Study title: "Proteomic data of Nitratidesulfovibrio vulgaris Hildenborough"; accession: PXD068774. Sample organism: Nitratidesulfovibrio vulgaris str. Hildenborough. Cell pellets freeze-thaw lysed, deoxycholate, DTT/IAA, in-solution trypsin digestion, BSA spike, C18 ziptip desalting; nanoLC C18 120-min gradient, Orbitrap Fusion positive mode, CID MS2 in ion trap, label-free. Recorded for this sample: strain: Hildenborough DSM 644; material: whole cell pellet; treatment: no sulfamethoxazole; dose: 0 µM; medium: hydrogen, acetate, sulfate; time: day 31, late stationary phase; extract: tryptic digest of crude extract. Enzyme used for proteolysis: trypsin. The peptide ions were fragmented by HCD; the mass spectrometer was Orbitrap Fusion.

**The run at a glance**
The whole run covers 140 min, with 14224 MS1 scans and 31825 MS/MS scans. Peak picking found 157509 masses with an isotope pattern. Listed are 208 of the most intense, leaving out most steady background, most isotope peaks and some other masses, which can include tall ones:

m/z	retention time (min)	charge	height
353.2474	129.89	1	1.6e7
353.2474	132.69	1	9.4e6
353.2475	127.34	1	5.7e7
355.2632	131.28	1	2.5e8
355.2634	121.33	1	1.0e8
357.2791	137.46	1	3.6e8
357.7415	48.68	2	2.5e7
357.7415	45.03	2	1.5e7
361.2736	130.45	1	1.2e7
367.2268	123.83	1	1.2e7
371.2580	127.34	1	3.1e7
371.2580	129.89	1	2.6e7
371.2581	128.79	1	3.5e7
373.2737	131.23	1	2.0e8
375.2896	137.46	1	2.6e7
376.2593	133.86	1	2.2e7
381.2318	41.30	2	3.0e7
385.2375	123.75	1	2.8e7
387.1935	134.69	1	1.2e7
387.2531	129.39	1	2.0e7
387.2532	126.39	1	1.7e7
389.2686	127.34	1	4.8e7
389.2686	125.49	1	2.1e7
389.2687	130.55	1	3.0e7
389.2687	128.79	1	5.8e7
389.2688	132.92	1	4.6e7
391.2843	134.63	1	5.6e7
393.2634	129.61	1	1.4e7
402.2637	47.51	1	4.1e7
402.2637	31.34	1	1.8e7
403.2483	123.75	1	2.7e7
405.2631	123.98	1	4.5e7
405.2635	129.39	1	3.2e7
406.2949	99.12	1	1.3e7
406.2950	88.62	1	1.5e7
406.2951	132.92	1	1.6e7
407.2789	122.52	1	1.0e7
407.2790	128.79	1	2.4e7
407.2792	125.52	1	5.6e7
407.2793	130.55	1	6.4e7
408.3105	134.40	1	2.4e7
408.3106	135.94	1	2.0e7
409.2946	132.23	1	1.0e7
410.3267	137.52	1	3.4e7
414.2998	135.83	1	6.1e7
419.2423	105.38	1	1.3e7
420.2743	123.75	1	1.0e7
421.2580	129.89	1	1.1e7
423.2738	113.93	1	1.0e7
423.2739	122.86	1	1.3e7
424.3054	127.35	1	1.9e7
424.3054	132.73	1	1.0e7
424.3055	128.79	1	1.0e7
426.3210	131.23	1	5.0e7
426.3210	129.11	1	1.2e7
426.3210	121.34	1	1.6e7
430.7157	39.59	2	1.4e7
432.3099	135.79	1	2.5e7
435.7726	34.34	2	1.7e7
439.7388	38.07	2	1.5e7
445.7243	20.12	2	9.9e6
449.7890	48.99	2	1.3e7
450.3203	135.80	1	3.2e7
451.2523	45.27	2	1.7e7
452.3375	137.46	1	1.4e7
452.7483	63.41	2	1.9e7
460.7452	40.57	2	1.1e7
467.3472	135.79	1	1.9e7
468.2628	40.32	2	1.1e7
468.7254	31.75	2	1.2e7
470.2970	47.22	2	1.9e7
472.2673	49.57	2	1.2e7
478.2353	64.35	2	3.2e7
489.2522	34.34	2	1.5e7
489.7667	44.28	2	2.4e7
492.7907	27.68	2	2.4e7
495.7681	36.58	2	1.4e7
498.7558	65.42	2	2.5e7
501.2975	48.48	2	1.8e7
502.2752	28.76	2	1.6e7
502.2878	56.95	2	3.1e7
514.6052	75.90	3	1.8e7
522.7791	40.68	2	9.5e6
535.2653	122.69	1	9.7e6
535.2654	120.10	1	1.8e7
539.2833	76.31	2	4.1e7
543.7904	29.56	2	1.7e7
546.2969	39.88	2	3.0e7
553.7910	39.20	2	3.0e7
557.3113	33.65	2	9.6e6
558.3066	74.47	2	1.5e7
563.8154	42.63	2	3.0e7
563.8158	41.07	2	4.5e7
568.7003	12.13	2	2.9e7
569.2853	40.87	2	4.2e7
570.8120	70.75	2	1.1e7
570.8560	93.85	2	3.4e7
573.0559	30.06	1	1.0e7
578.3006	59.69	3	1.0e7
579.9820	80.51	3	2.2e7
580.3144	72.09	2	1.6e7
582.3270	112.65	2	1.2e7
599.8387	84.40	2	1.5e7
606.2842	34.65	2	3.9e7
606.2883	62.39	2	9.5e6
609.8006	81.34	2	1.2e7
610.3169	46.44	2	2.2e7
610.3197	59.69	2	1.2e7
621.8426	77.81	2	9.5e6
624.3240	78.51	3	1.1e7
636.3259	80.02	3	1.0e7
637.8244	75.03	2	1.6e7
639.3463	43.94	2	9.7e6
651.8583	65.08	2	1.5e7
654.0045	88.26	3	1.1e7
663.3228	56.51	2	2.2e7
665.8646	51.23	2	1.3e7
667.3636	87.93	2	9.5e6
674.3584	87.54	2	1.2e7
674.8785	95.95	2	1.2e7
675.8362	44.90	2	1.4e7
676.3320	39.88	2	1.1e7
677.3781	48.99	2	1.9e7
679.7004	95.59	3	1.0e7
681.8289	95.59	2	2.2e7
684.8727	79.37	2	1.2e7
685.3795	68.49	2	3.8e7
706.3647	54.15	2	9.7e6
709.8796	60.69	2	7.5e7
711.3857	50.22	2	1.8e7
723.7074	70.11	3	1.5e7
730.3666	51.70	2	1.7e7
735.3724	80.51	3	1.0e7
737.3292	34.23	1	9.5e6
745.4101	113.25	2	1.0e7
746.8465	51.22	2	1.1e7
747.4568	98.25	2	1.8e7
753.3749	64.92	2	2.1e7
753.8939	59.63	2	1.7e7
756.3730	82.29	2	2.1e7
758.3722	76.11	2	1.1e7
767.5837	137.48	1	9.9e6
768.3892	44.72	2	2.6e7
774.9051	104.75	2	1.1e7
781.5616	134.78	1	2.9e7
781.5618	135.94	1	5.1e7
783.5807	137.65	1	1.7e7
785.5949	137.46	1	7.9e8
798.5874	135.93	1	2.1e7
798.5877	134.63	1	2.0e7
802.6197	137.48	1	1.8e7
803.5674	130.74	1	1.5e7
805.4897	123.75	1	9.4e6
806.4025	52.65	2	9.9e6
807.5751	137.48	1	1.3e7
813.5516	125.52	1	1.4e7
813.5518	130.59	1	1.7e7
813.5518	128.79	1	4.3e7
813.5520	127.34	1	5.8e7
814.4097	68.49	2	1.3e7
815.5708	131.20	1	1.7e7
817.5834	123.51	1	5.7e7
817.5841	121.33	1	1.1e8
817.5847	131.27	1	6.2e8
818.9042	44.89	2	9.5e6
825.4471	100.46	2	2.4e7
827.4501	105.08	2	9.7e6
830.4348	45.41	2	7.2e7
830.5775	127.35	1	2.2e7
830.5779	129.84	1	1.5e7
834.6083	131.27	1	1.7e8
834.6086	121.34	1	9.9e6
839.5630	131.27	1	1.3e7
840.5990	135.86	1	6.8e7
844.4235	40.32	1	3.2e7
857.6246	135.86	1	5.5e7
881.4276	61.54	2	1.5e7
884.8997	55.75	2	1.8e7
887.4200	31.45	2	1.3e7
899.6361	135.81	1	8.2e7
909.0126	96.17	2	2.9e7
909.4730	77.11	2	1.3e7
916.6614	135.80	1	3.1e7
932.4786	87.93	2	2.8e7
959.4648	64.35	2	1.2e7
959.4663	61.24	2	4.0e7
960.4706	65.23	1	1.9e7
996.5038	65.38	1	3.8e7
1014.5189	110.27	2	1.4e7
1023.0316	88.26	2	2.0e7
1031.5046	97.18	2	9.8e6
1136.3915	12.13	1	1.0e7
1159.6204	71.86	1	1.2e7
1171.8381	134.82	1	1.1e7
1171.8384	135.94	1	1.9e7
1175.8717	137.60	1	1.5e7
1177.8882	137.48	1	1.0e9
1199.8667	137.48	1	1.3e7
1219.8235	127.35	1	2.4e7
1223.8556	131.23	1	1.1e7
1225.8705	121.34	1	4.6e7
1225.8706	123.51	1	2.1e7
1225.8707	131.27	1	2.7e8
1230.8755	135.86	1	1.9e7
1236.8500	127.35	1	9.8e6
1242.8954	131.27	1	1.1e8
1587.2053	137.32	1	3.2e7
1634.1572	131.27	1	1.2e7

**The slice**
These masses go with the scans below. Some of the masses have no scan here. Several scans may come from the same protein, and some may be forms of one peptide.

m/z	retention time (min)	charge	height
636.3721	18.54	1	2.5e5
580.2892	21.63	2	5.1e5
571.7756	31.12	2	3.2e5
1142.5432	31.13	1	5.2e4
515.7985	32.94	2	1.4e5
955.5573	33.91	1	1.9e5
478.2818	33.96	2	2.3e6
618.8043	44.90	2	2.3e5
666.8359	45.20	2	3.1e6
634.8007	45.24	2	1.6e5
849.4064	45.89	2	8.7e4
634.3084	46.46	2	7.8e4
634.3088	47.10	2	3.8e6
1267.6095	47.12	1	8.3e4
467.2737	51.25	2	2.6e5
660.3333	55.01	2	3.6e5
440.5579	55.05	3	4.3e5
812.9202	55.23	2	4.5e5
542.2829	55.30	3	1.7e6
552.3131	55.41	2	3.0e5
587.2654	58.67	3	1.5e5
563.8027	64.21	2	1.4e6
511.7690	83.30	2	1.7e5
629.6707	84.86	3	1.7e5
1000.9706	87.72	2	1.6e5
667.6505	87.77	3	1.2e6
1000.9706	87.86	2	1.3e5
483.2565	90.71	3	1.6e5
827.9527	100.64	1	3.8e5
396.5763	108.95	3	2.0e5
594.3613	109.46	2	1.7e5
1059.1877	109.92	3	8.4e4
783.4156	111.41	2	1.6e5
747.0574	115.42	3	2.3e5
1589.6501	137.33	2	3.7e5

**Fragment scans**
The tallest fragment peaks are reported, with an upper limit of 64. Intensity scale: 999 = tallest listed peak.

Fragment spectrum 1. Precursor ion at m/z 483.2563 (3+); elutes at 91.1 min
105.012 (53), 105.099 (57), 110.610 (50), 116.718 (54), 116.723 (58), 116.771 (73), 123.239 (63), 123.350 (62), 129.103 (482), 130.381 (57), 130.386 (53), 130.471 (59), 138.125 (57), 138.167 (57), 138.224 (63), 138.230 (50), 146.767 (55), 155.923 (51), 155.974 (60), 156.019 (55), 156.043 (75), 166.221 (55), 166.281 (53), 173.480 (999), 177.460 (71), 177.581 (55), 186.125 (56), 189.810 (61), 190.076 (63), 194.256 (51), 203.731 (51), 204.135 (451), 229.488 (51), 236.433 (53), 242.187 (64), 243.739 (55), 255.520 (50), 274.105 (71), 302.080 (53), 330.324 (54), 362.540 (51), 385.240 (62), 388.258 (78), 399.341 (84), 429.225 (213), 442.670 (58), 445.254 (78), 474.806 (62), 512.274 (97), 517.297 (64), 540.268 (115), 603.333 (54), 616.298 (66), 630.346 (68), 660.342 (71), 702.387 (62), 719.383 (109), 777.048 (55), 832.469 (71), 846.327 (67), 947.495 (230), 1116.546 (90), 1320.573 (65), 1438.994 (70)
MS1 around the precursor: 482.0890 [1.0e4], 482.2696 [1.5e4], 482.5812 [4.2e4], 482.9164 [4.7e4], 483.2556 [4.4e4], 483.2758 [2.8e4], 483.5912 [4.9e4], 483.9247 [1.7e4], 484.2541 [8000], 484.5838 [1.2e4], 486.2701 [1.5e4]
Candidate peptides:
1) KDGTVDIFRPDGK | 90%
Annotated peaks: 204.14 y2, 719.38 y6, 832.47 y7, 947.50 y8, 660.34 y12 2+, 616.30 b6, 129.10 y1-H2O, 186.13 y2-H2O

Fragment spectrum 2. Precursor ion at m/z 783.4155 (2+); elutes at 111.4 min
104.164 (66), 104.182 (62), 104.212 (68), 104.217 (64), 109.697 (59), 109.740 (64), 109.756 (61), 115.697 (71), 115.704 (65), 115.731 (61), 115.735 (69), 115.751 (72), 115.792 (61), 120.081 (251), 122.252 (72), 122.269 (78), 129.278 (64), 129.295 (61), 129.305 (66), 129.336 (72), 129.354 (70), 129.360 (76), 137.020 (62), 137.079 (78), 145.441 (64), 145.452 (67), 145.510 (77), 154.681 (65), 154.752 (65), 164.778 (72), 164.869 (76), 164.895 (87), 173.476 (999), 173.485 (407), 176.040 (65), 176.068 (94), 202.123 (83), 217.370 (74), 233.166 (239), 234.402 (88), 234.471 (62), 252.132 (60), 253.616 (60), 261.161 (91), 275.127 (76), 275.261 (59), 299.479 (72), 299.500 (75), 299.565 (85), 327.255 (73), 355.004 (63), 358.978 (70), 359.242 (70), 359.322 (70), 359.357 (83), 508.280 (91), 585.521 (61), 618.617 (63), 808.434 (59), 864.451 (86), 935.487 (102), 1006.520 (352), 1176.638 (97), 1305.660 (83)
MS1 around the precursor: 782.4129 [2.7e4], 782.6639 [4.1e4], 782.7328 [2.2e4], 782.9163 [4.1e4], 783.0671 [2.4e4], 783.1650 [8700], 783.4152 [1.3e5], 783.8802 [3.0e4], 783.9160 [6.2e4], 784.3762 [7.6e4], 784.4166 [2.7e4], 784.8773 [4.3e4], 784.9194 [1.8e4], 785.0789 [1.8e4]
Candidate peptides:
1) FLEGLAAADAVVFDK | 90%
Annotated peaks: 508.28 y4, 864.45 y8, 935.49 y9, 1006.52 y10, 1176.64 y12, 261.16 b2, 233.17 a2, 120.08 immonium F

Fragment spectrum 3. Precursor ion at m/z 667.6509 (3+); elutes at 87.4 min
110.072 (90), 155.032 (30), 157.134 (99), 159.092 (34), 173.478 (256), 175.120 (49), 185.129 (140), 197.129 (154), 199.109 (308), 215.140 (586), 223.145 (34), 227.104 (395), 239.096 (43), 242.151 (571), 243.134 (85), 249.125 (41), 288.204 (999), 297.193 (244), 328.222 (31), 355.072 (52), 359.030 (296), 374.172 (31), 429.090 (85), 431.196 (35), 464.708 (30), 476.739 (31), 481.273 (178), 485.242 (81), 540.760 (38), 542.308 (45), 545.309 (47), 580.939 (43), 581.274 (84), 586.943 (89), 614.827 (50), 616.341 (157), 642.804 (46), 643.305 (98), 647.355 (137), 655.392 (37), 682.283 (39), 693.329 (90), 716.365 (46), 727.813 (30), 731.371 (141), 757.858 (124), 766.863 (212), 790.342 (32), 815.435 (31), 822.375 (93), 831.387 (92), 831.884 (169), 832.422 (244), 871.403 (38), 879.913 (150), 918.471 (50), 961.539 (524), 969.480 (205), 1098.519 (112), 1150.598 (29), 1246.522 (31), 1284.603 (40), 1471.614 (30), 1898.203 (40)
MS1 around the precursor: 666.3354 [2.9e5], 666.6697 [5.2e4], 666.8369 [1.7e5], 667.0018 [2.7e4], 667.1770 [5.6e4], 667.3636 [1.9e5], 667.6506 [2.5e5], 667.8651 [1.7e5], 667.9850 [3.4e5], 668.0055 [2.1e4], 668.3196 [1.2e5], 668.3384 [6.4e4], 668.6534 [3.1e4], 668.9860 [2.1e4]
Candidate peptides:
1) ELPEFTWEHTDAAADLR | 99%
Annotated peaks: 175.12 y1, 288.20 y2, 545.31 y5, 616.34 y6, 731.37 y7, 832.42 y8, 969.48 y9, 485.24 y9 2+, 1098.52 y10, 1284.60 y11, 642.80 y11 2+, 693.33 y12 2+, 766.86 y13 2+, 831.39 y14 2+, 879.91 y15 2+, 586.94 y15 3+, 243.13 b2, 540.76 y10-H2O 2+, 757.86 y13-H2O 2+, 822.38 y14-H2O 2+, 871.40 y15-NH3 2+, 215.14 a2, 199.11 internal PE-CO, 227.10 internal PE, 249.13 internal FT, 374.17 internal PEF, 790.34 internal PEFTWE, 110.07 immonium H, 159.09 immonium W, 831.88 y14 2+ isotope

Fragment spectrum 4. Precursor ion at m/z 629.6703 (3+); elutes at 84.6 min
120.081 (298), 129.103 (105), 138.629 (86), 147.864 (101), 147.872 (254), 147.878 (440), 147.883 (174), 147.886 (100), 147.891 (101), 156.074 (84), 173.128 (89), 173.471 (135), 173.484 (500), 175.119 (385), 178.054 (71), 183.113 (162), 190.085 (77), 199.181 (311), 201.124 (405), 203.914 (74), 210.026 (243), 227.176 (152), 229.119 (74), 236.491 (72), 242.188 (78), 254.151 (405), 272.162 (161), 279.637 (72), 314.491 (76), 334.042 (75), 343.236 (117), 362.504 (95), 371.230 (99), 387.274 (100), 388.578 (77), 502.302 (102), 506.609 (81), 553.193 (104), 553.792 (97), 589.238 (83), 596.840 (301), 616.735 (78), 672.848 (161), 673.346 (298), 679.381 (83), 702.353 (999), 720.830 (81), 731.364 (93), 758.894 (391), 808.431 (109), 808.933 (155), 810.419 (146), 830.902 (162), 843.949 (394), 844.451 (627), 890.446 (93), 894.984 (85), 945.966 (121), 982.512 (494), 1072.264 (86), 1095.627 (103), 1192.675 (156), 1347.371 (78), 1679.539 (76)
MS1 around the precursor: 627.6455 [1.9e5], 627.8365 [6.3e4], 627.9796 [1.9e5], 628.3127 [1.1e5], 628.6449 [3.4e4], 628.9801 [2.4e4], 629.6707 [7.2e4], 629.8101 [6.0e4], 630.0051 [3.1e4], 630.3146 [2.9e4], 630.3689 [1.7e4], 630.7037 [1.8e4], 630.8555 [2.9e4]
Candidate peptides:
1) VTAVIPAEGFERDDVLR | 99%
Annotated peaks: 175.12 y1, 387.27 y3, 502.30 y4, 553.79 y9 2+, 702.35 y12 2+, 758.89 y13 2+, 808.43 y14 2+, 843.95 y15 2+, 201.12 b2, 272.16 b3, 371.23 b4, 183.11 b2-H2O, 254.15 b3-H2O, 173.13 a2, 343.24 a4, 120.08 immonium F, 808.93 y14 2+ isotope, 844.45 y15 2+ isotope

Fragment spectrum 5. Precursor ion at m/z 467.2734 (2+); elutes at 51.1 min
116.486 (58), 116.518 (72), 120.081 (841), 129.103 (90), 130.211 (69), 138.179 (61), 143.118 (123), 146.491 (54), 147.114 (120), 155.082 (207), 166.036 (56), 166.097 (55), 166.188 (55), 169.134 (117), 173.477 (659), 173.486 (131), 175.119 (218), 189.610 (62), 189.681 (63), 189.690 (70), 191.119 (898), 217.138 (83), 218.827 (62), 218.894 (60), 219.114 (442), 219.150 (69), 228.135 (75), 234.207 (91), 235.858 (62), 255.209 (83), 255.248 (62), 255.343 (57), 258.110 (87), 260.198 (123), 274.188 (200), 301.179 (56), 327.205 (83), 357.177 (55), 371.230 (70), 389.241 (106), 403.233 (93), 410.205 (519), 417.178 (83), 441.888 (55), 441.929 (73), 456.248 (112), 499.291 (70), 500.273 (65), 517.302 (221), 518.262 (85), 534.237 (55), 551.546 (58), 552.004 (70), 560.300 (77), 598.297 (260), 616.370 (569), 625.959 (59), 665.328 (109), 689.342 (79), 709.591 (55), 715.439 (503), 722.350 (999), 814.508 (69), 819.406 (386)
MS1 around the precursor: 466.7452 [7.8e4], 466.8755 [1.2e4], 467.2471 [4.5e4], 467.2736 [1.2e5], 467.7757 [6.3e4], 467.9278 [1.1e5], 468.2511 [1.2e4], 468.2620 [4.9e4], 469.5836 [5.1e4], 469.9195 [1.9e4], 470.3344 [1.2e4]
Candidate peptides:
1) AFVVQELK | 99%
Annotated peaks: 147.11 y1, 260.20 y2, 389.24 y3, 517.30 y4, 616.37 y5, 715.44 y6, 219.11 b2, 129.10 y1-H2O, 371.23 y3-H2O, 499.29 y4-H2O, 500.27 y4-NH3, 191.12 a2, 327.21 internal VVQ, 357.18 internal VQE, 456.25 internal VVQE, 120.08 immonium F
Another precursor seems to contribute: IPGFDEVR/2 at m/z 466.75, with 175.12 y1, 274.19 y2, 403.23 y3, 518.26 y4, 665.33 y5, 722.35 y6, 819.41 y7

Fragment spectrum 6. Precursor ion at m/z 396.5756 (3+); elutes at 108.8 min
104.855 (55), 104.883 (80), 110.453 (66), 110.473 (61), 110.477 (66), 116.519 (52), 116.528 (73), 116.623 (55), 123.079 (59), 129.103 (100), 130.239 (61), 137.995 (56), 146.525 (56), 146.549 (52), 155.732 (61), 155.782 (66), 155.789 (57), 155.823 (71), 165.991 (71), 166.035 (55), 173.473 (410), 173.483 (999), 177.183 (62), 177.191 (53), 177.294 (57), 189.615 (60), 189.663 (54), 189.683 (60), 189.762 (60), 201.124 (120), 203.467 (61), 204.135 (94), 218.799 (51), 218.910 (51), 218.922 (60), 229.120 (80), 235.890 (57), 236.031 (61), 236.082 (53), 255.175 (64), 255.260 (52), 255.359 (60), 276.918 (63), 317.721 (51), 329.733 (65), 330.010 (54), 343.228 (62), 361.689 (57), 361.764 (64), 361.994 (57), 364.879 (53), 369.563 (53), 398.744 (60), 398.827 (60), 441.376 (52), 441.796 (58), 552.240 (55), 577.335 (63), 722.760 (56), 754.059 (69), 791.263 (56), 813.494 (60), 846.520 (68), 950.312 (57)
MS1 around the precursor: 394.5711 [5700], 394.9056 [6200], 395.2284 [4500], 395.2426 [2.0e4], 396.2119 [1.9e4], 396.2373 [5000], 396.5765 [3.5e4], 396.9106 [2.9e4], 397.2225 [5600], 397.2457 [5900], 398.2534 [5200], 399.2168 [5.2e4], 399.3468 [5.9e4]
Candidate peptides:
1) LDLLRPIYGK | 90%
Annotated peaks: 204.14 y2, 577.34 y5, 846.52 y7, 229.12 b2, 129.10 y1-H2O, 201.12 a2

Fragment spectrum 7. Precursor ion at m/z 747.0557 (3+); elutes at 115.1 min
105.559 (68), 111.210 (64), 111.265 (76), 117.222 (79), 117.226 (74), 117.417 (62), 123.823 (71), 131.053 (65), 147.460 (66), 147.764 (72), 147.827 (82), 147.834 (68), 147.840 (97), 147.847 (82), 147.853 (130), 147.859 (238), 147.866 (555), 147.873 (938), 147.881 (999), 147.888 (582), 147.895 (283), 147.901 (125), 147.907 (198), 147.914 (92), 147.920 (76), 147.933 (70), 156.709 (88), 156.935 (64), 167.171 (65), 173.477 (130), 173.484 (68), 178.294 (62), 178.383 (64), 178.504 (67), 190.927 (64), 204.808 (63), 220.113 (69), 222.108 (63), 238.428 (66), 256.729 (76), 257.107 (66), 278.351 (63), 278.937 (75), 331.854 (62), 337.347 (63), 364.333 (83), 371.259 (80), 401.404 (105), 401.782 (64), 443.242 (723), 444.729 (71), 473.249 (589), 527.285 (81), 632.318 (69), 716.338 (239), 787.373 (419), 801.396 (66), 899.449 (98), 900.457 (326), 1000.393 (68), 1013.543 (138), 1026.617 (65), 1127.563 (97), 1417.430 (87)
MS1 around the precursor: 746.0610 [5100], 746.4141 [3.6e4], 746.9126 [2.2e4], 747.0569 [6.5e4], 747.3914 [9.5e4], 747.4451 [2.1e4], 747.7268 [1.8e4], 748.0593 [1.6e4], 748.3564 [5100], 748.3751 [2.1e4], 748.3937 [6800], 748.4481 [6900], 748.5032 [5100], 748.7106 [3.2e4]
Candidate peptides:
1) VADQISDAVLDVLLAQDPNSR | 90%
Annotated peaks: 473.25 y4, 716.34 y6, 787.37 y7, 900.46 y8, 1013.54 y9, 527.29 b5, 899.45 b9, 1127.56 b11

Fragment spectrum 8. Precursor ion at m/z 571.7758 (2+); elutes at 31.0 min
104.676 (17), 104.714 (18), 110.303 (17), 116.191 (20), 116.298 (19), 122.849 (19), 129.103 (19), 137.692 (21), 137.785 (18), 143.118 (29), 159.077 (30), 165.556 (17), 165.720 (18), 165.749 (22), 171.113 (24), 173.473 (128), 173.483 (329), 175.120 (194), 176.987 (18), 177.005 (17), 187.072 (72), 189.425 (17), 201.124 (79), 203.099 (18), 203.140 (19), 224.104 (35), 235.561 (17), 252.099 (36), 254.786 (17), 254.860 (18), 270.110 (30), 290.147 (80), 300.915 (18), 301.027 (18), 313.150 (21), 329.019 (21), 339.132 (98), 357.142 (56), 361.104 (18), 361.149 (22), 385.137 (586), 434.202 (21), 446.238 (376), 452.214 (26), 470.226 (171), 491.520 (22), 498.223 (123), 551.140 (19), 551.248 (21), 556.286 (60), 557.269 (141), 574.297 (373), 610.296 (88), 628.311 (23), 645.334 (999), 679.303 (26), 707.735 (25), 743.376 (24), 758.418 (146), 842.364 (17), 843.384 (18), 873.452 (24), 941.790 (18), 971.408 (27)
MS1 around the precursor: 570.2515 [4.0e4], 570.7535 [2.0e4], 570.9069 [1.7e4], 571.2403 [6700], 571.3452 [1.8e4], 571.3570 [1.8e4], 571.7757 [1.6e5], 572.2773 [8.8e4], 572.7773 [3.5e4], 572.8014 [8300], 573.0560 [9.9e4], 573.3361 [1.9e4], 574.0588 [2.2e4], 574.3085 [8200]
Candidate peptides:
1) [-17.0265]-QSADIAQGVDR | 99%
Annotated peaks: 175.12 y1, 290.15 y2, 446.24 y4, 574.30 y5, 645.33 y6, 758.42 y7, 873.45 y8, 270.11 b3, 385.14 b4, 498.22 b5, 556.29 y5-H2O, 557.27 y5-NH3, 628.31 y6-NH3, 252.10 b3-H2O, 551.25 b6-H2O, 679.30 b7-H2O, 357.14 a4, 470.23 a5, 159.08 internal SA, 187.07 internal AD

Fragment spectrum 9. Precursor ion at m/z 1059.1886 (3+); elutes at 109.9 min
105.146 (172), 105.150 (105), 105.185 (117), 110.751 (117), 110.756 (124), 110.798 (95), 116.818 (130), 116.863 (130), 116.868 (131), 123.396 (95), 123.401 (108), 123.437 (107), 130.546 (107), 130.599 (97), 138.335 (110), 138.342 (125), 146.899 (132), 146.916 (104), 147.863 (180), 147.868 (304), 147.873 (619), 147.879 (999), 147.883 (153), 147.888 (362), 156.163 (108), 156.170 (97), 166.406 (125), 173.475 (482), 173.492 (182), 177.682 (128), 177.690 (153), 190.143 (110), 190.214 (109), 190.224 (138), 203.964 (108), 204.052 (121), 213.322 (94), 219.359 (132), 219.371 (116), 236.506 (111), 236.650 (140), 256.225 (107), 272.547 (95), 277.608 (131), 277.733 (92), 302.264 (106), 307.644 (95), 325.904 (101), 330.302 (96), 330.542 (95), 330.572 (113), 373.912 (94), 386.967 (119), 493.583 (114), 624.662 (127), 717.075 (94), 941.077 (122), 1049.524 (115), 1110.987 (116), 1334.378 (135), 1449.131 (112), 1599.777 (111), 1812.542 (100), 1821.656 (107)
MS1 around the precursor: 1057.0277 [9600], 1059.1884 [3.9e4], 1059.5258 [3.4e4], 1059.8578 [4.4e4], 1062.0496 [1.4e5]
Candidate peptides: none found

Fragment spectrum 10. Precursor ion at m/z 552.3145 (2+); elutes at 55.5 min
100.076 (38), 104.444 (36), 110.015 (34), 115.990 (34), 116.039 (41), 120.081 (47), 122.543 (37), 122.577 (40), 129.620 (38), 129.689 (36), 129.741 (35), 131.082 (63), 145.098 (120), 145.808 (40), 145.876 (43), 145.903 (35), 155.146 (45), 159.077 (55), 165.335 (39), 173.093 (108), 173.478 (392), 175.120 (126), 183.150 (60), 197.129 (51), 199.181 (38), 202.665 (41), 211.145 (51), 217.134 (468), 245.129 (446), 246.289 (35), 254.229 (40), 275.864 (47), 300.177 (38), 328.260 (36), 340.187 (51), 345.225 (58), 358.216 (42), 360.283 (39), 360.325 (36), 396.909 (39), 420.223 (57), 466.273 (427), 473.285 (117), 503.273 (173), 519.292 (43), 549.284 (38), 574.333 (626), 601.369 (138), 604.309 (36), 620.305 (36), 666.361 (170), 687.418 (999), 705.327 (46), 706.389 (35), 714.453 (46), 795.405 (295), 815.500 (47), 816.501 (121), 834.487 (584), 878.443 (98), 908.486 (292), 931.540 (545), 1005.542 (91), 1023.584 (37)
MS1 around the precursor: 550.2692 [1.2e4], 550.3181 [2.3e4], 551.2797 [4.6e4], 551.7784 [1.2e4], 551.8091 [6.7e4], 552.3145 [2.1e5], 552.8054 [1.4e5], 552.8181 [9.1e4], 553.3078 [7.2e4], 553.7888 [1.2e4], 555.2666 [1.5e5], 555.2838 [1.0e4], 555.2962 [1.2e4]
Candidate peptides:
1) ATPFITQGLR | 99%
Annotated peaks: 175.12 y1, 345.23 y3, 473.29 y4, 574.33 y5, 687.42 y6, 834.49 y7, 931.54 y8, 466.27 y8 2+, 173.09 b2, 145.10 a2, 217.13 internal PF-CO, 245.13 internal PF, 358.22 internal PFI, 120.08 immonium F
Another precursor seems to contribute: VPLEFVGTSR/2 at m/z 552.81, with 197.13 b2, 420.22 y4, 519.29 y5, 666.36 y6, 795.41 y7, 908.49 y8, 1005.54 y9

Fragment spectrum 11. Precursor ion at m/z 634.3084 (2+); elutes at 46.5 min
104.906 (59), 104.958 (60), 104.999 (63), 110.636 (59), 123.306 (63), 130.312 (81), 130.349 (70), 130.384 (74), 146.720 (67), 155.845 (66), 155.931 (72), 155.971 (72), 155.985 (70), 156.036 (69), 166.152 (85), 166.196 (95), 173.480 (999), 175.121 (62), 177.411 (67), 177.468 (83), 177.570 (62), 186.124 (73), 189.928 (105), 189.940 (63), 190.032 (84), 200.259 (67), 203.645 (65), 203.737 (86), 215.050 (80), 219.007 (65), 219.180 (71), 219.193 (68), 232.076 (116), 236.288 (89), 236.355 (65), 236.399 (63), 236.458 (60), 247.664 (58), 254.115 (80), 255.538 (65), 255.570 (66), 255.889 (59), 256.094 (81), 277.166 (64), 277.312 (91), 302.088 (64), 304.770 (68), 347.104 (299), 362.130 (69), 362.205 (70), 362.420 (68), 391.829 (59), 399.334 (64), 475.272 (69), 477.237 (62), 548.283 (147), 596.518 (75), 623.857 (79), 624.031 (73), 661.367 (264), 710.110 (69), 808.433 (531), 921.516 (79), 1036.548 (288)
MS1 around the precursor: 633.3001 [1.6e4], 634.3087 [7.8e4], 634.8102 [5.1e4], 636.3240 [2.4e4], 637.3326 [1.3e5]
Candidate peptides:
1) AC[+57.0215]DIFINTTGR | 99%
Annotated peaks: 175.12 y1, 548.28 y5, 661.37 y6, 808.43 y7, 921.52 y8, 1036.55 y9, 232.08 b2, 347.10 b3

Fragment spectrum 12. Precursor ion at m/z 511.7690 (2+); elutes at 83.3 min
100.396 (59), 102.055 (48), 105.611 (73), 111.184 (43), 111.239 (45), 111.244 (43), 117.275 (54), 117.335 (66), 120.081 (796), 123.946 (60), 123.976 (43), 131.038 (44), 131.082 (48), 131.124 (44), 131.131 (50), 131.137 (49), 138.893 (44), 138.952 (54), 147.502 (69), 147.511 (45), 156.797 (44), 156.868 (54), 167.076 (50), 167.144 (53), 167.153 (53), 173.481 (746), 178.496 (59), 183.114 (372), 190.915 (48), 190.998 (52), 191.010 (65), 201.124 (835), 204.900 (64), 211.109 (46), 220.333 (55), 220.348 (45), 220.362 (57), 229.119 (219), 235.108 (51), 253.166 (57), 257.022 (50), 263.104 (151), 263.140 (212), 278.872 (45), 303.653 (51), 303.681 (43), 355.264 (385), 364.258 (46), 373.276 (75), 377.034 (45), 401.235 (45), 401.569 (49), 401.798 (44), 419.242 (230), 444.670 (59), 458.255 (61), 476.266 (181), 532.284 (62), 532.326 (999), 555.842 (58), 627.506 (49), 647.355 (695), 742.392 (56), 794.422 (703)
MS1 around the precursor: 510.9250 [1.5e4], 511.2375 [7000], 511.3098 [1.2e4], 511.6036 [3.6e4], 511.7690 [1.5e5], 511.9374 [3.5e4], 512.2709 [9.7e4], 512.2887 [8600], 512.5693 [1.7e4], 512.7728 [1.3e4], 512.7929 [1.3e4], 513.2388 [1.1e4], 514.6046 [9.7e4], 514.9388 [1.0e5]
Candidate peptides:
1) EVFDLRPF | 99%
Annotated peaks: 263.14 y2, 419.24 y3, 532.33 y4, 647.36 y5, 794.42 y6, 229.12 b2, 211.11 b2-H2O, 742.39 b6-H2O, 102.06 a1, 201.12 a2, 235.11 internal FD-CO, 263.10 internal FD, 120.08 immonium F

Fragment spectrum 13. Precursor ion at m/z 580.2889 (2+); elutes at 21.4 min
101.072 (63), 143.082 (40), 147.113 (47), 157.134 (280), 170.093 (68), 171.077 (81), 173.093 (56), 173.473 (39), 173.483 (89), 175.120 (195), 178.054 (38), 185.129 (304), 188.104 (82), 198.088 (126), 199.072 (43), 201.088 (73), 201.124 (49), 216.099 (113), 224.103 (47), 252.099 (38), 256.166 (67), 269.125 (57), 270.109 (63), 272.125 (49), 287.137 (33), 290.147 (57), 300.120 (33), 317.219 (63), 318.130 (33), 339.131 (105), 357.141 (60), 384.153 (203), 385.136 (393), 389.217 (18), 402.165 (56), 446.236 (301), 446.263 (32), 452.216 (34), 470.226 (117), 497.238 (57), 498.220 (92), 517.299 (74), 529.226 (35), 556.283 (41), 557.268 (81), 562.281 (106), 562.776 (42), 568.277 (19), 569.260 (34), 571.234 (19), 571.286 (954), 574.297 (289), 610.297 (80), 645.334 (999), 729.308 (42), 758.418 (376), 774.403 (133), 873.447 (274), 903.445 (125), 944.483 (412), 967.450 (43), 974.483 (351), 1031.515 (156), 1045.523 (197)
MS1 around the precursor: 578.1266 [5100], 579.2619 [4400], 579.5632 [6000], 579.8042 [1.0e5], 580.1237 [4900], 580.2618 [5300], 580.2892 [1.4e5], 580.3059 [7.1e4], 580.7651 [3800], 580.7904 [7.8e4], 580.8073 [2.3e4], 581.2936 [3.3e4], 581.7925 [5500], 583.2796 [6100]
Compared with scan 8, the neutral mass is about 17.03 Da heavier. Shared peaks include scan 8's y1, y2, y4, y5, y6, y7 and y8. Moved by the same mass: that scan's b3 to 287.14, b4 to 402.17.
Candidate peptides:
1) QSADIAQGVDR | 99%
Annotated peaks: 175.12 y1, 290.15 y2, 389.22 y3, 446.24 y4, 574.30 y5, 645.33 y6, 758.42 y7, 873.45 y8, 944.48 y9, 1031.52 y10, 216.10 b2, 287.14 b3, 402.17 b4, 556.28 y5-H2O, 557.27 y5-NH3, 198.09 b2-H2O, 199.07 b2-NH3, 269.13 b3-H2O, 270.11 b3-NH3, 384.15 b4-H2O, 385.14 b4-NH3, 497.24 b5-H2O, 498.22 b5-NH3, 568.28 b6-H2O, 569.26 b6-NH3, 967.45 b10-H2O, 101.07 a1, 188.10 a2, 571.29 precursor-H2O 2+, 272.13 internal GVD
Another precursor seems to contribute: IAAEEQAEAVK/2 at m/z 579.80, with 147.11 y1, 185.13 b2, 256.17 b3, 317.22 y3, 446.26 y4, 517.30 y5, 774.40 y7, 903.45 y8, 974.48 y9, 1045.52 y10

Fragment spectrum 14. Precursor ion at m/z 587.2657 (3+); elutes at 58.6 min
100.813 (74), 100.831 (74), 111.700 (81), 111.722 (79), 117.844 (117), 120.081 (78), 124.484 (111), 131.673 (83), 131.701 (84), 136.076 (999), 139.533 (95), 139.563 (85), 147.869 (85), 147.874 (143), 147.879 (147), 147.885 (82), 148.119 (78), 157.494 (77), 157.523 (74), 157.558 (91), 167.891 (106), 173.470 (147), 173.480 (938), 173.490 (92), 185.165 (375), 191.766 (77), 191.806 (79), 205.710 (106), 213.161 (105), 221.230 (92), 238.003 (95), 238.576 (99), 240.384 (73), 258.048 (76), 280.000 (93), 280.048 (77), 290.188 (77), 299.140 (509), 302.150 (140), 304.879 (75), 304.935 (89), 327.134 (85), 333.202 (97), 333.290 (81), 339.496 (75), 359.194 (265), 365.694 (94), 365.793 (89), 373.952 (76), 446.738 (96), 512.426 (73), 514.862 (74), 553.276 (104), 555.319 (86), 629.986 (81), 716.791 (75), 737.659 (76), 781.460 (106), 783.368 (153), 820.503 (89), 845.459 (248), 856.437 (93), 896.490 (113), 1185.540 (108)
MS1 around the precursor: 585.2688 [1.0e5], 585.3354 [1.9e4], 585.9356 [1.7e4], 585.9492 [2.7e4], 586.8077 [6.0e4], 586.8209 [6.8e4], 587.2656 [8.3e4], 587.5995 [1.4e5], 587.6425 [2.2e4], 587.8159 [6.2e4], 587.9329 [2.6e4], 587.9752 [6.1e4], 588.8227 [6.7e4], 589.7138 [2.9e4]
Candidate peptides:
1) YYFTSESVTEGHPDK | 90%
Annotated peaks: 359.19 y3, 553.28 y5, 783.37 y7, 1185.54 y11, 327.13 b2, 299.14 a2, 120.08 immonium F, 136.08 immonium Y

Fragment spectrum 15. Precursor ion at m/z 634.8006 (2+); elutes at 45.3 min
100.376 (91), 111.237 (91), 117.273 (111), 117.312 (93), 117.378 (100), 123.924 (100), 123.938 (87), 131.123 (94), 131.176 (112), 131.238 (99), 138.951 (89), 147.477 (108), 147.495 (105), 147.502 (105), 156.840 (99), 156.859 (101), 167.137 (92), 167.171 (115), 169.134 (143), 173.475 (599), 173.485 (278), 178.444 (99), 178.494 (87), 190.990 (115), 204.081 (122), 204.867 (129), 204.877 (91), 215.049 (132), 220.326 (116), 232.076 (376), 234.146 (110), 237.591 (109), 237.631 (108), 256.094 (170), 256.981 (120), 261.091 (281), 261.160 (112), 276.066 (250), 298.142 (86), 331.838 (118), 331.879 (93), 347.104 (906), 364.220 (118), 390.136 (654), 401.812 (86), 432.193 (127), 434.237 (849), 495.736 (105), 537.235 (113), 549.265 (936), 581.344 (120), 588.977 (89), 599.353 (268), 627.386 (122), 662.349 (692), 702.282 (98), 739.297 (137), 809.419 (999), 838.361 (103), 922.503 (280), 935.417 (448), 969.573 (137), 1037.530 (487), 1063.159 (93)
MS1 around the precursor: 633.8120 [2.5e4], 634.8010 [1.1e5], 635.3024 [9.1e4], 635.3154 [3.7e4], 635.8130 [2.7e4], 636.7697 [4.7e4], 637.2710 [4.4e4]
Against scan 11, this peptide measures about 0.98 Da heavier. Shared peaks include scan 11's b2 and b3. Shifted by that mass: that scan's y5 to 549.27, y6 to 662.35, y7 to 809.42, y8 to 922.50, y9 to 1037.53.
Candidate peptides:
1) AC[+57.0215]DIFIN[+0.9840]TTGR | 99%
Annotated peaks: 434.24 y4, 549.27 y5, 662.35 y6, 809.42 y7, 922.50 y8, 1037.53 y9, 232.08 b2, 347.10 b3, 204.08 a2, 261.16 internal IF, 276.07 internal C[+57.0215]D

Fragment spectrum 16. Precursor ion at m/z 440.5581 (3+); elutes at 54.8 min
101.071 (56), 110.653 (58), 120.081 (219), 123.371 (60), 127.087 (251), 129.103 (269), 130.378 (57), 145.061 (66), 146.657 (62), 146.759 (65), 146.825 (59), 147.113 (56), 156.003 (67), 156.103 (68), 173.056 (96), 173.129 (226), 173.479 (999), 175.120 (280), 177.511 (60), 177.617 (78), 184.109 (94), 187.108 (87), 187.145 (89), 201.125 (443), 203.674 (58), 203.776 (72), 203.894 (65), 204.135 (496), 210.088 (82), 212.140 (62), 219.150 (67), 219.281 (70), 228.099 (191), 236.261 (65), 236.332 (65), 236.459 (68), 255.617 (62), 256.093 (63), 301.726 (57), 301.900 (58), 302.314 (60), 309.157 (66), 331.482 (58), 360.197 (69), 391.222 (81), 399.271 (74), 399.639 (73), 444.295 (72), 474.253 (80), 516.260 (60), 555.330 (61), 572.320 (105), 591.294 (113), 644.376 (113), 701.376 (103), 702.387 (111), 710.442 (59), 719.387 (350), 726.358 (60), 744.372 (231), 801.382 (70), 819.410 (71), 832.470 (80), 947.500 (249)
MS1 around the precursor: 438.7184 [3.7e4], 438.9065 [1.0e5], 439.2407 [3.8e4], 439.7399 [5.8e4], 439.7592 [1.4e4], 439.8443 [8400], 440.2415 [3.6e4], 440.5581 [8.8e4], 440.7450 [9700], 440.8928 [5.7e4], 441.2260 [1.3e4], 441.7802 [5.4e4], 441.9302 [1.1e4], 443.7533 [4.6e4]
Against scan 1, the neutral mass is about 128.09 Da lighter. Recurring here: that scan's y2, y6, y7 and y8.
Candidate peptides:
1) DGTVDIFRPDGK | 99%
Annotated peaks: 147.11 y1, 204.14 y2, 572.32 y5, 719.39 y6, 360.20 y6 2+, 832.47 y7, 947.50 y8, 474.25 y8 2+, 173.06 b2, 129.10 y1-H2O, 187.11 y2-NH3, 701.38 y6-H2O, 256.09 b3-H2O, 145.06 a2, 516.26 internal FRPD, 120.08 immonium F

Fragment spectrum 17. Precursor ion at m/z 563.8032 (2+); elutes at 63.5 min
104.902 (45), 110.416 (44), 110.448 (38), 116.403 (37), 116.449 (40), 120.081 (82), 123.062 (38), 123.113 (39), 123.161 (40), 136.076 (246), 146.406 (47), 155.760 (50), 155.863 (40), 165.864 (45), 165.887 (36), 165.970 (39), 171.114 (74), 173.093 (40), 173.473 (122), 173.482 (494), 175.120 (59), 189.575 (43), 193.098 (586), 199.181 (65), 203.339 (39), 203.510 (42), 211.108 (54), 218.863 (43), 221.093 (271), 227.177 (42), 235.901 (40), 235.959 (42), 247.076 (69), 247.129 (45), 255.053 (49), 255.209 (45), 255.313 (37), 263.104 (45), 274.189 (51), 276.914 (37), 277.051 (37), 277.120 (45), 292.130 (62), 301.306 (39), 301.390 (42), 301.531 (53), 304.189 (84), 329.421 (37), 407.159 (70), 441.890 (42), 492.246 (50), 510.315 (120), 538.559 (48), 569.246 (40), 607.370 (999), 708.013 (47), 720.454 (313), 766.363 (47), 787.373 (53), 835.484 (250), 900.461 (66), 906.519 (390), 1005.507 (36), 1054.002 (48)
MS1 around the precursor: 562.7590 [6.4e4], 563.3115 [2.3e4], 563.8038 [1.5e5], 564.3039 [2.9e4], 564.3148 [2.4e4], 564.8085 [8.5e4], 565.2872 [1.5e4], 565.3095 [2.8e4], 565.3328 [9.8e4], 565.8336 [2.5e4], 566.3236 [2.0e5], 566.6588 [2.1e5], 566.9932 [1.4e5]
Candidate peptides:
1) GYADLPHVVR | 99%
Annotated peaks: 175.12 y1, 274.19 y2, 510.32 y4, 607.37 y5, 304.19 y5 2+, 720.45 y6, 835.48 y7, 906.52 y8, 221.09 b2, 292.13 b3, 407.16 b4, 193.10 a2, 136.08 immonium Y

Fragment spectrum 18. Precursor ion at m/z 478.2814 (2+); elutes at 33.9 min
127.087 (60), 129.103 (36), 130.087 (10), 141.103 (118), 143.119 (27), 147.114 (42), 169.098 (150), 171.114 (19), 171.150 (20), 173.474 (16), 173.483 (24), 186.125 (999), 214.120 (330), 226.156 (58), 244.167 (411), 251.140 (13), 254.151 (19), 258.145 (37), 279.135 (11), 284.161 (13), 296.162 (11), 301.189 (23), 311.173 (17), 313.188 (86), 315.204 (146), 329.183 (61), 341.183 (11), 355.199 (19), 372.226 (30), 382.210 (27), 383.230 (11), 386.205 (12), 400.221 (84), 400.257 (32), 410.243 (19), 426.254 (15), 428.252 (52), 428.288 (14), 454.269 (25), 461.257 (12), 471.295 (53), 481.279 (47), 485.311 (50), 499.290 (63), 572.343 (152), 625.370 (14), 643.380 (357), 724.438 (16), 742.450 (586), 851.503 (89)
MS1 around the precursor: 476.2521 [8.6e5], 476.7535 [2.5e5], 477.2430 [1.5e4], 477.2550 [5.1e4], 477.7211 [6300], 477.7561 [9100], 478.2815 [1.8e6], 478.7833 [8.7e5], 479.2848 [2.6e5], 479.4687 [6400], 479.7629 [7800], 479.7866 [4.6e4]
Candidate peptides:
1) NVVASGLAPK | 99%
Annotated peaks: 147.11 y1, 244.17 y2, 315.20 y3, 428.29 y4, 485.31 y5, 572.34 y6, 643.38 y7, 742.45 y8, 214.12 b2, 313.19 b3, 129.10 y1-H2O, 130.09 y1-NH3, 226.16 y2-H2O, 625.37 y7-H2O, 724.44 y8-H2O, 296.16 b3-NH3, 186.13 a2, 141.10 internal AP-CO, 143.12 internal VA-CO, 169.10 internal AP, 171.11 internal VA, 258.15 internal VAS, 329.18 internal ASGL

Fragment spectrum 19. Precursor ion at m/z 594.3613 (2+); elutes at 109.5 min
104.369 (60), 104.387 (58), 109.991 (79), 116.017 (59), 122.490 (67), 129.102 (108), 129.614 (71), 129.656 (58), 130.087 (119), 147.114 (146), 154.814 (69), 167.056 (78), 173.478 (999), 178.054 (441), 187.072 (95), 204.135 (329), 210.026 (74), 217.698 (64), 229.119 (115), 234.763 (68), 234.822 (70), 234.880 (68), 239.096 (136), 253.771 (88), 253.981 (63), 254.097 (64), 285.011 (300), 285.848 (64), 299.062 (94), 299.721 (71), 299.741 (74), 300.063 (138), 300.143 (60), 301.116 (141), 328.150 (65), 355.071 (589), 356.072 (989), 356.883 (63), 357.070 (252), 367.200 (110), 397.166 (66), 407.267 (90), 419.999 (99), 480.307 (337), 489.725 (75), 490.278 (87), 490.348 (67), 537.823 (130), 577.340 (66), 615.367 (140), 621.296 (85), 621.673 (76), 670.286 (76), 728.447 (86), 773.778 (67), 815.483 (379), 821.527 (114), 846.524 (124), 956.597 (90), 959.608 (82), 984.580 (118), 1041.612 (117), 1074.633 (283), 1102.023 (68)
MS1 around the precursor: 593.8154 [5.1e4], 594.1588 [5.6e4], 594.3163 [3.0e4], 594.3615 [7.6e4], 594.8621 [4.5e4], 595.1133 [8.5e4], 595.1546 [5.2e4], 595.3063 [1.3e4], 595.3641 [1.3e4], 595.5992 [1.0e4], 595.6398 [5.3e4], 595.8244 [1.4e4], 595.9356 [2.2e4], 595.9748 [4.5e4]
Same neutral mass as scan 6, in a different charge state. The peaks in common include that scan's b2, y2, y5 and y7.
Candidate peptides:
1) LDLLRPIYGK | 99%
Annotated peaks: 147.11 y1, 204.14 y2, 367.20 y3, 577.34 y5, 846.52 y7, 959.61 y8, 480.31 y8 2+, 1074.63 y9, 537.82 y9 2+, 229.12 b2, 821.53 b7, 1041.61 b9, 129.10 y1-H2O, 130.09 y1-NH3
Another precursor seems to contribute: ADNASLAHLFK/2 at m/z 593.81, with 187.07 b2, 301.12 b3, 407.27 y3, 615.37 y5, 728.45 y6, 815.48 y7

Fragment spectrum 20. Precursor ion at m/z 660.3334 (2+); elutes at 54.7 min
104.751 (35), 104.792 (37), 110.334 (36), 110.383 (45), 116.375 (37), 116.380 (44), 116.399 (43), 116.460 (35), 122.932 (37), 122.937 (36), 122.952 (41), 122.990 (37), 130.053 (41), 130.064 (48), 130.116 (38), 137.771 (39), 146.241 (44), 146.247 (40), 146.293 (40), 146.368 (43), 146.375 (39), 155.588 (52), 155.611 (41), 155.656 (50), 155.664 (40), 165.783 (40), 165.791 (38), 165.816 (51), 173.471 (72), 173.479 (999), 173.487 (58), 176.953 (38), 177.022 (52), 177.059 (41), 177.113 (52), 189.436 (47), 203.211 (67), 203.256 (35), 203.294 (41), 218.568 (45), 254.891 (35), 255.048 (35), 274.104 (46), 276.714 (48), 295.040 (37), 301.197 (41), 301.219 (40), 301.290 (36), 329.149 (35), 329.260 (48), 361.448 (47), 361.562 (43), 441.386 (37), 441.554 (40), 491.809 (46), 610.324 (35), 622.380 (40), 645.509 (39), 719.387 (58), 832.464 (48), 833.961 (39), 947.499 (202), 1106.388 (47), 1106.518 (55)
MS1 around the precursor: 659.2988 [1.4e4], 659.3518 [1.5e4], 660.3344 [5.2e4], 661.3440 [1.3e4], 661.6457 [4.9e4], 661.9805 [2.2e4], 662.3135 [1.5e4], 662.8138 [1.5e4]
Same neutral mass as scan 16, at another charge and at about the same time. The peaks in common include that scan's y6, y7 and y8.
Candidate peptides:
1) DGTVDIFRPDGK | 90%
Annotated peaks: 719.39 y6, 832.46 y7, 947.50 y8, 274.10 b3

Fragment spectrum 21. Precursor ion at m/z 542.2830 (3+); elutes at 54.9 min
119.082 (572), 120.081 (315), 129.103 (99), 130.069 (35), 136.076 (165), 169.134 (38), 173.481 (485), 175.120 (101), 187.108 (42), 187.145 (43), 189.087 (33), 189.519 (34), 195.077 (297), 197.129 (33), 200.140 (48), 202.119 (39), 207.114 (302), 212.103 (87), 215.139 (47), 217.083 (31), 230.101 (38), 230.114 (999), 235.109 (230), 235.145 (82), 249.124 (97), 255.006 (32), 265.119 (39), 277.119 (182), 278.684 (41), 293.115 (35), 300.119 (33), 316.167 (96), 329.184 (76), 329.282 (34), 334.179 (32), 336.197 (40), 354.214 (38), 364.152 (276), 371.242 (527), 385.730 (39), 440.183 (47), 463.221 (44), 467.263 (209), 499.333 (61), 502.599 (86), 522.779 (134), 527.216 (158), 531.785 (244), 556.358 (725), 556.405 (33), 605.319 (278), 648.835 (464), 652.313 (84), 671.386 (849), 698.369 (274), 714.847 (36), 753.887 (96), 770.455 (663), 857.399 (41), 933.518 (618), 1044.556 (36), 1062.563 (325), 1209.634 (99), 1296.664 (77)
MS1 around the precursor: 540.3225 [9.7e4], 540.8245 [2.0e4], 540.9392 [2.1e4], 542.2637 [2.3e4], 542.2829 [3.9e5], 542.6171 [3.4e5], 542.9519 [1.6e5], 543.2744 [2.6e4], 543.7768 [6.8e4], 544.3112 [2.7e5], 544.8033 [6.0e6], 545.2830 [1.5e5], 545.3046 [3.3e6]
Candidate peptides:
1) TQVSFEYVDGKPVR | 99%
Annotated peaks: 175.12 y1, 371.24 y3, 499.33 y4, 556.36 y5, 278.68 y5 2+, 671.39 y6, 336.20 y6 2+, 770.46 y7, 385.73 y7 2+, 933.52 y8, 467.26 y8 2+, 1062.56 y9, 531.79 y9 2+, 1209.63 y10, 605.32 y10 2+, 1296.66 y11, 648.84 y11 2+, 698.37 y12 2+, 230.11 b2, 329.18 b3, 354.21 y3-NH3, 1044.56 y9-H2O, 522.78 y9-H2O 2+, 753.89 y13-NH3 2+, 212.10 b2-H2O, 202.12 a2, 169.13 internal PV-CO, 187.11 internal VS, 197.13 internal PV, 207.11 internal SF-CO, 235.11 internal SF, 249.12 internal FE-CO, 265.12 internal EY-CO, 277.12 internal FE, 293.12 internal EY, 316.17 internal VSF-H2O, 334.18 internal VSF, 364.15 internal SFE, 440.18 internal FEY, 463.22 internal VSFE, 527.22 internal SFEY, 120.08 immonium F, 136.08 immonium Y

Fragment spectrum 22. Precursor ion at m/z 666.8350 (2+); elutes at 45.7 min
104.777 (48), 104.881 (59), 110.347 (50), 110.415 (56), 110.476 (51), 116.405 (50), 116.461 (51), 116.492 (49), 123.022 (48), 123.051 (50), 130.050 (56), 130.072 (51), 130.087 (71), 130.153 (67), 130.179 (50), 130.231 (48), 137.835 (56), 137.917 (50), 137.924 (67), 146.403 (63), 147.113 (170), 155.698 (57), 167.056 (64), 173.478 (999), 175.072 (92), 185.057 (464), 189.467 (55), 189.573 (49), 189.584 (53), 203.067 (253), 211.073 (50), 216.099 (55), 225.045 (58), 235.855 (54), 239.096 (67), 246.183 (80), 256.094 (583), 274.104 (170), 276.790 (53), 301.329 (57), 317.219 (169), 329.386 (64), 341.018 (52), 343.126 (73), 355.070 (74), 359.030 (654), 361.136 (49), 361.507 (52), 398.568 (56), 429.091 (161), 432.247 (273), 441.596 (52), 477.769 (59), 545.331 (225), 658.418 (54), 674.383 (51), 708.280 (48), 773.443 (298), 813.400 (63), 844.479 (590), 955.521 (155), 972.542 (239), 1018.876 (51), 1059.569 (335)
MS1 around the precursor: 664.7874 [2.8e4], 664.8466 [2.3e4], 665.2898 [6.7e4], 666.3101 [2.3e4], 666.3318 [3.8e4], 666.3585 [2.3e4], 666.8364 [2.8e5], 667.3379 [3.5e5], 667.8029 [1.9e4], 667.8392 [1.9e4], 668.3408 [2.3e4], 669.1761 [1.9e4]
Candidate peptides:
1) DSASQADIIDAVK | 99%
Annotated peaks: 147.11 y1, 246.18 y2, 317.22 y3, 432.25 y4, 545.33 y5, 658.42 y6, 773.44 y7, 844.48 y8, 972.54 y9, 1059.57 y10, 203.07 b2, 274.10 b3, 361.14 b4, 130.09 y1-NH3, 955.52 y9-NH3, 477.77 y9-H2O 2+, 185.06 b2-H2O, 256.09 b3-H2O, 343.13 b4-H2O, 175.07 a2, 216.10 internal SQ

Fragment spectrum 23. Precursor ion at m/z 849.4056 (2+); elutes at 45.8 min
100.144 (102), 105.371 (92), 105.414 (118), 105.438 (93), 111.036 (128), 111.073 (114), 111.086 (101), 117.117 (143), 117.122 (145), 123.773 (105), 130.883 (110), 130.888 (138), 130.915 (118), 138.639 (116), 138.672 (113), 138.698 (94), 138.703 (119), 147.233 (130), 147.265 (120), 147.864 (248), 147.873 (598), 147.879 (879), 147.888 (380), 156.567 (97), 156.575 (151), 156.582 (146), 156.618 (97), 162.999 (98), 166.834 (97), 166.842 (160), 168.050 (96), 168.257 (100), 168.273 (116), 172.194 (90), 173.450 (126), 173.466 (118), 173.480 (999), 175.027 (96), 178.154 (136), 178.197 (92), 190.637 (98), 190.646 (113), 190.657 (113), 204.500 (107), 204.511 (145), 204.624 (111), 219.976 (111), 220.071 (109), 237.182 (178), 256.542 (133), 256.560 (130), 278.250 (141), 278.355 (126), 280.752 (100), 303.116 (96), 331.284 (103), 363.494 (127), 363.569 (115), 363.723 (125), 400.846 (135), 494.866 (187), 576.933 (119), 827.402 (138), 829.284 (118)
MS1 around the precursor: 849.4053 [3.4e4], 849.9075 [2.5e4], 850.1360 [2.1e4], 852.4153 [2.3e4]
Candidate peptides: unidentified

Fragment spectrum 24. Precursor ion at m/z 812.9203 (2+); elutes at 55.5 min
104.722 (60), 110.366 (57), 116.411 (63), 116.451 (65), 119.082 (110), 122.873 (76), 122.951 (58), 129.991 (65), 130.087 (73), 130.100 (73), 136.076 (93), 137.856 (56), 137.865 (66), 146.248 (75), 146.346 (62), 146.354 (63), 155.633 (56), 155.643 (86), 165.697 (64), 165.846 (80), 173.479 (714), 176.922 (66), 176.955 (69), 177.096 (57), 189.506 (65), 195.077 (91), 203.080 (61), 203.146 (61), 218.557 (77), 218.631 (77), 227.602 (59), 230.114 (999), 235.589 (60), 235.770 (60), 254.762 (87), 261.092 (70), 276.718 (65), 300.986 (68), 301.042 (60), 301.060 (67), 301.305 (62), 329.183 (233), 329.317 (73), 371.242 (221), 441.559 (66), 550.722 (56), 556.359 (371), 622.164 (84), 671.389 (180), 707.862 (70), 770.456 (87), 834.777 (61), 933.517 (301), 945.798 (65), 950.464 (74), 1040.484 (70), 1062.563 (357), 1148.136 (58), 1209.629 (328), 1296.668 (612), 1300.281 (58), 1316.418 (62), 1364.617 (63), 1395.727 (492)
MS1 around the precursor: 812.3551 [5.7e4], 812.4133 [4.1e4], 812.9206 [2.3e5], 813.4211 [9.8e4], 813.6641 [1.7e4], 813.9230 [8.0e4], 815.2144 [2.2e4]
The same neutral mass as scan 21, at another charge. The peaks in common include that scan's y3, y5, y6, y7, y8, y9, y10 and y11.
Candidate peptides:
1) TQVSFEYVDGKPVR | 99%
Annotated peaks: 371.24 y3, 556.36 y5, 671.39 y6, 770.46 y7, 933.52 y8, 1062.56 y9, 1209.63 y10, 1296.67 y11, 1395.73 y12, 230.11 b2, 329.18 b3, 136.08 immonium Y

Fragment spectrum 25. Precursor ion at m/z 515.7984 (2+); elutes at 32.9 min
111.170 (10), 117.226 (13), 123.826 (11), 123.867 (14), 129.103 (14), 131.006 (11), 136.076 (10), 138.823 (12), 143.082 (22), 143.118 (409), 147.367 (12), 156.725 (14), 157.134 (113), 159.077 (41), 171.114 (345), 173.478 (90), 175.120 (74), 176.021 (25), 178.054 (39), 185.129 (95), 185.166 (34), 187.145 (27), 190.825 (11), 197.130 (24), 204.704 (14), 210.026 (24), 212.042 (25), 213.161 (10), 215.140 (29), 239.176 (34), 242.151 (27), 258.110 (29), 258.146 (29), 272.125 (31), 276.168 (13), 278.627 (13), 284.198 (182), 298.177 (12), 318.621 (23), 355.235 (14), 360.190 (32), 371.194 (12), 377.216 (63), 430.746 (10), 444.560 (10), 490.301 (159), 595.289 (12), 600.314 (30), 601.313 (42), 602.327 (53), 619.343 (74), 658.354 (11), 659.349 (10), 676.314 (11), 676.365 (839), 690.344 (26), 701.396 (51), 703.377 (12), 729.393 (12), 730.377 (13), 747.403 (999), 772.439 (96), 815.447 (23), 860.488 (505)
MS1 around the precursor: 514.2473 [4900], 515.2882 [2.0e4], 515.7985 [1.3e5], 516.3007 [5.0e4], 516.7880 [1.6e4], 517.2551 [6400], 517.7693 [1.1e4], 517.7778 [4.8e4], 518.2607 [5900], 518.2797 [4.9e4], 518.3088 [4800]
Candidate peptides:
1) AVIAGEITTR | 99%
Annotated peaks: 175.12 y1, 276.17 y2, 377.22 y3, 490.30 y4, 619.34 y5, 676.37 y6, 747.40 y7, 860.49 y8, 430.75 y8 2+, 171.11 b2, 284.20 b3, 355.24 b4, 360.19 y3-NH3, 658.35 y6-H2O, 729.39 y7-H2O, 730.38 y7-NH3, 143.12 a2, 157.13 internal IA-CO, 185.13 internal IA, 185.17 internal VI-CO, 187.15 internal IT-CO, 197.13 internal IT-H2O, 213.16 internal VI, 215.14 internal IT, 242.15 internal IAG, 258.11 internal AGE, 371.19 internal IAGE

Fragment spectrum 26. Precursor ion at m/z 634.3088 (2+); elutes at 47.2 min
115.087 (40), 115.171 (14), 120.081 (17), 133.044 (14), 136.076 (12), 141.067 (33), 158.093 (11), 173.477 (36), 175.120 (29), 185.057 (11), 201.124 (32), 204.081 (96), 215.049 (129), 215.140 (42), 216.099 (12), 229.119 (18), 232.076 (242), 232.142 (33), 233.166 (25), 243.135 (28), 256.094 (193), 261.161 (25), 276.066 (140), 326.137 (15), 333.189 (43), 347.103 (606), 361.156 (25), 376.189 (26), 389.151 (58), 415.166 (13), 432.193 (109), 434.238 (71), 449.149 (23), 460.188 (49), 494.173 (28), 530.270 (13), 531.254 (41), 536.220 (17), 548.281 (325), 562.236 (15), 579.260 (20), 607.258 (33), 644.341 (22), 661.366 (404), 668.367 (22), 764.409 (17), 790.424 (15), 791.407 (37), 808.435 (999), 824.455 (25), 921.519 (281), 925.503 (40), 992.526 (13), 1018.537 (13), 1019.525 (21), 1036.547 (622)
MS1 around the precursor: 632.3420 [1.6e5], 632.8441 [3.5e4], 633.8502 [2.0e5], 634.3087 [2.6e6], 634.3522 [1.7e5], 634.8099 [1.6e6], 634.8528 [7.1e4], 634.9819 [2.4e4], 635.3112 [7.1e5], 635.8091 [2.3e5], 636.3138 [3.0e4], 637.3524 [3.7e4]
Same precursor as scan 11. The peaks in common include that scan's b2, b3, y1, y5, y6, y7, y8 and y9.
Candidate peptides:
1) AC[+57.0215]DIFINTTGR | 99%
Annotated peaks: 175.12 y1, 232.14 y2, 333.19 y3, 434.24 y4, 548.28 y5, 661.37 y6, 808.44 y7, 921.52 y8, 1036.55 y9, 232.08 b2, 347.10 b3, 460.19 b4, 607.26 b5, 158.09 y1-NH3, 530.27 y5-H2O, 531.25 y5-NH3, 644.34 y6-NH3, 790.42 y7-H2O, 791.41 y7-NH3, 1018.54 y9-H2O, 1019.53 y9-NH3, 204.08 a2, 432.19 a4, 579.26 a5, 201.12 internal DI-CO, 216.10 internal NT, 229.12 internal DI, 233.17 internal IF-CO, 261.16 internal IF, 276.07 internal C[+57.0215]D, 376.19 internal DIF, 389.15 internal C[+57.0215]DI, 536.22 internal C[+57.0215]DIF, 120.08 immonium F, 133.04 immonium C(cam)

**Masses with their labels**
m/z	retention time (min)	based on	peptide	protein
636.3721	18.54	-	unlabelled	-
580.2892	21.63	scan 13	QSADIAQGVDR	metK
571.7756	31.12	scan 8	[-17.0265]-QSADIAQGVDR	metK
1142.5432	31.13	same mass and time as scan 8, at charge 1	[-17.0265]-QSADIAQGVDR	metK
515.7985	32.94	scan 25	AVIAGEITTR	metK
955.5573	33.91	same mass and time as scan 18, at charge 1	NVVASGLAPK	metK
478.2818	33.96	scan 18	NVVASGLAPK	metK
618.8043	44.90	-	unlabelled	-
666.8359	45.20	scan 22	DSASQADIIDAVK	metK
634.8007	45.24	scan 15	AC[+57.0215]DIFIN[+0.9840]TTGR	metK
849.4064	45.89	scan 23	unlabelled	-
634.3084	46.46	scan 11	AC[+57.0215]DIFINTTGR	metK
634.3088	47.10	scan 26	AC[+57.0215]DIFINTTGR	metK
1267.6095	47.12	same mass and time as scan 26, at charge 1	AC[+57.0215]DIFINTTGR	metK
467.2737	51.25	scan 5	AFVVQELK	P-type Zn(2+) transporter (Q725U3)
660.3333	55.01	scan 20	DGTVDIFRPDGK	metK
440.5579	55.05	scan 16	DGTVDIFRPDGK	metK
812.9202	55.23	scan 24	TQVSFEYVDGKPVR	metK
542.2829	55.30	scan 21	TQVSFEYVDGKPVR	metK
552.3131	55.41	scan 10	ATPFITQGLR	P-type Zn(2+) transporter (Q725U3)
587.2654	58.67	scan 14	YYFTSESVTEGHPDK	metK
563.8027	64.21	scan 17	GYADLPHVVR	metK
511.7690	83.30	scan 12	EVFDLRPF	metK
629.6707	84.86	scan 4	VTAVIPAEGFERDDVLR	P-type Zn(2+) transporter (Q725U3)
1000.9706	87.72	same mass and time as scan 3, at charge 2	ELPEFTWEHTDAAADLR	metK
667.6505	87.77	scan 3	ELPEFTWEHTDAAADLR	metK
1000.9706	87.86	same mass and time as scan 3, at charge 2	ELPEFTWEHTDAAADLR	metK
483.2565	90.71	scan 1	KDGTVDIFRPDGK	metK
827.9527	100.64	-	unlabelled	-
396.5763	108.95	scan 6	LDLLRPIYGK	metK
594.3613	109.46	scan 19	LDLLRPIYGK	metK
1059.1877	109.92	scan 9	unlabelled	-
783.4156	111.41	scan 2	FLEGLAAADAVVFDK	P-type Zn(2+) transporter (Q725U3)
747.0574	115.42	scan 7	VADQISDAVLDVLLAQDPNSR	metK
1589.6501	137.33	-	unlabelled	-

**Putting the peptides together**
- Scans 1, 3, 6, 7, 8, 11, 12, 13, 14, 15, 16, 17, 18, 19, 20, 21, 22, 24, 25 and 26: 14 peptides of S-adenosylmethionine synthase (metK, Q729A3). These scans cover residues 8-43, 55-74, 103-113, 158-184, 196-208, 226-236, 291-300, 338-345, 351-360 and 370-386 of its 391 residues.
- Scans 2, 4, 5 and 10: 4 peptides of P-type Zn(2+) transporter (DVU_3332, Q725U3). These scans cover residues 29-38, 278-292, 303-319 and 475-482 of its 606 residues.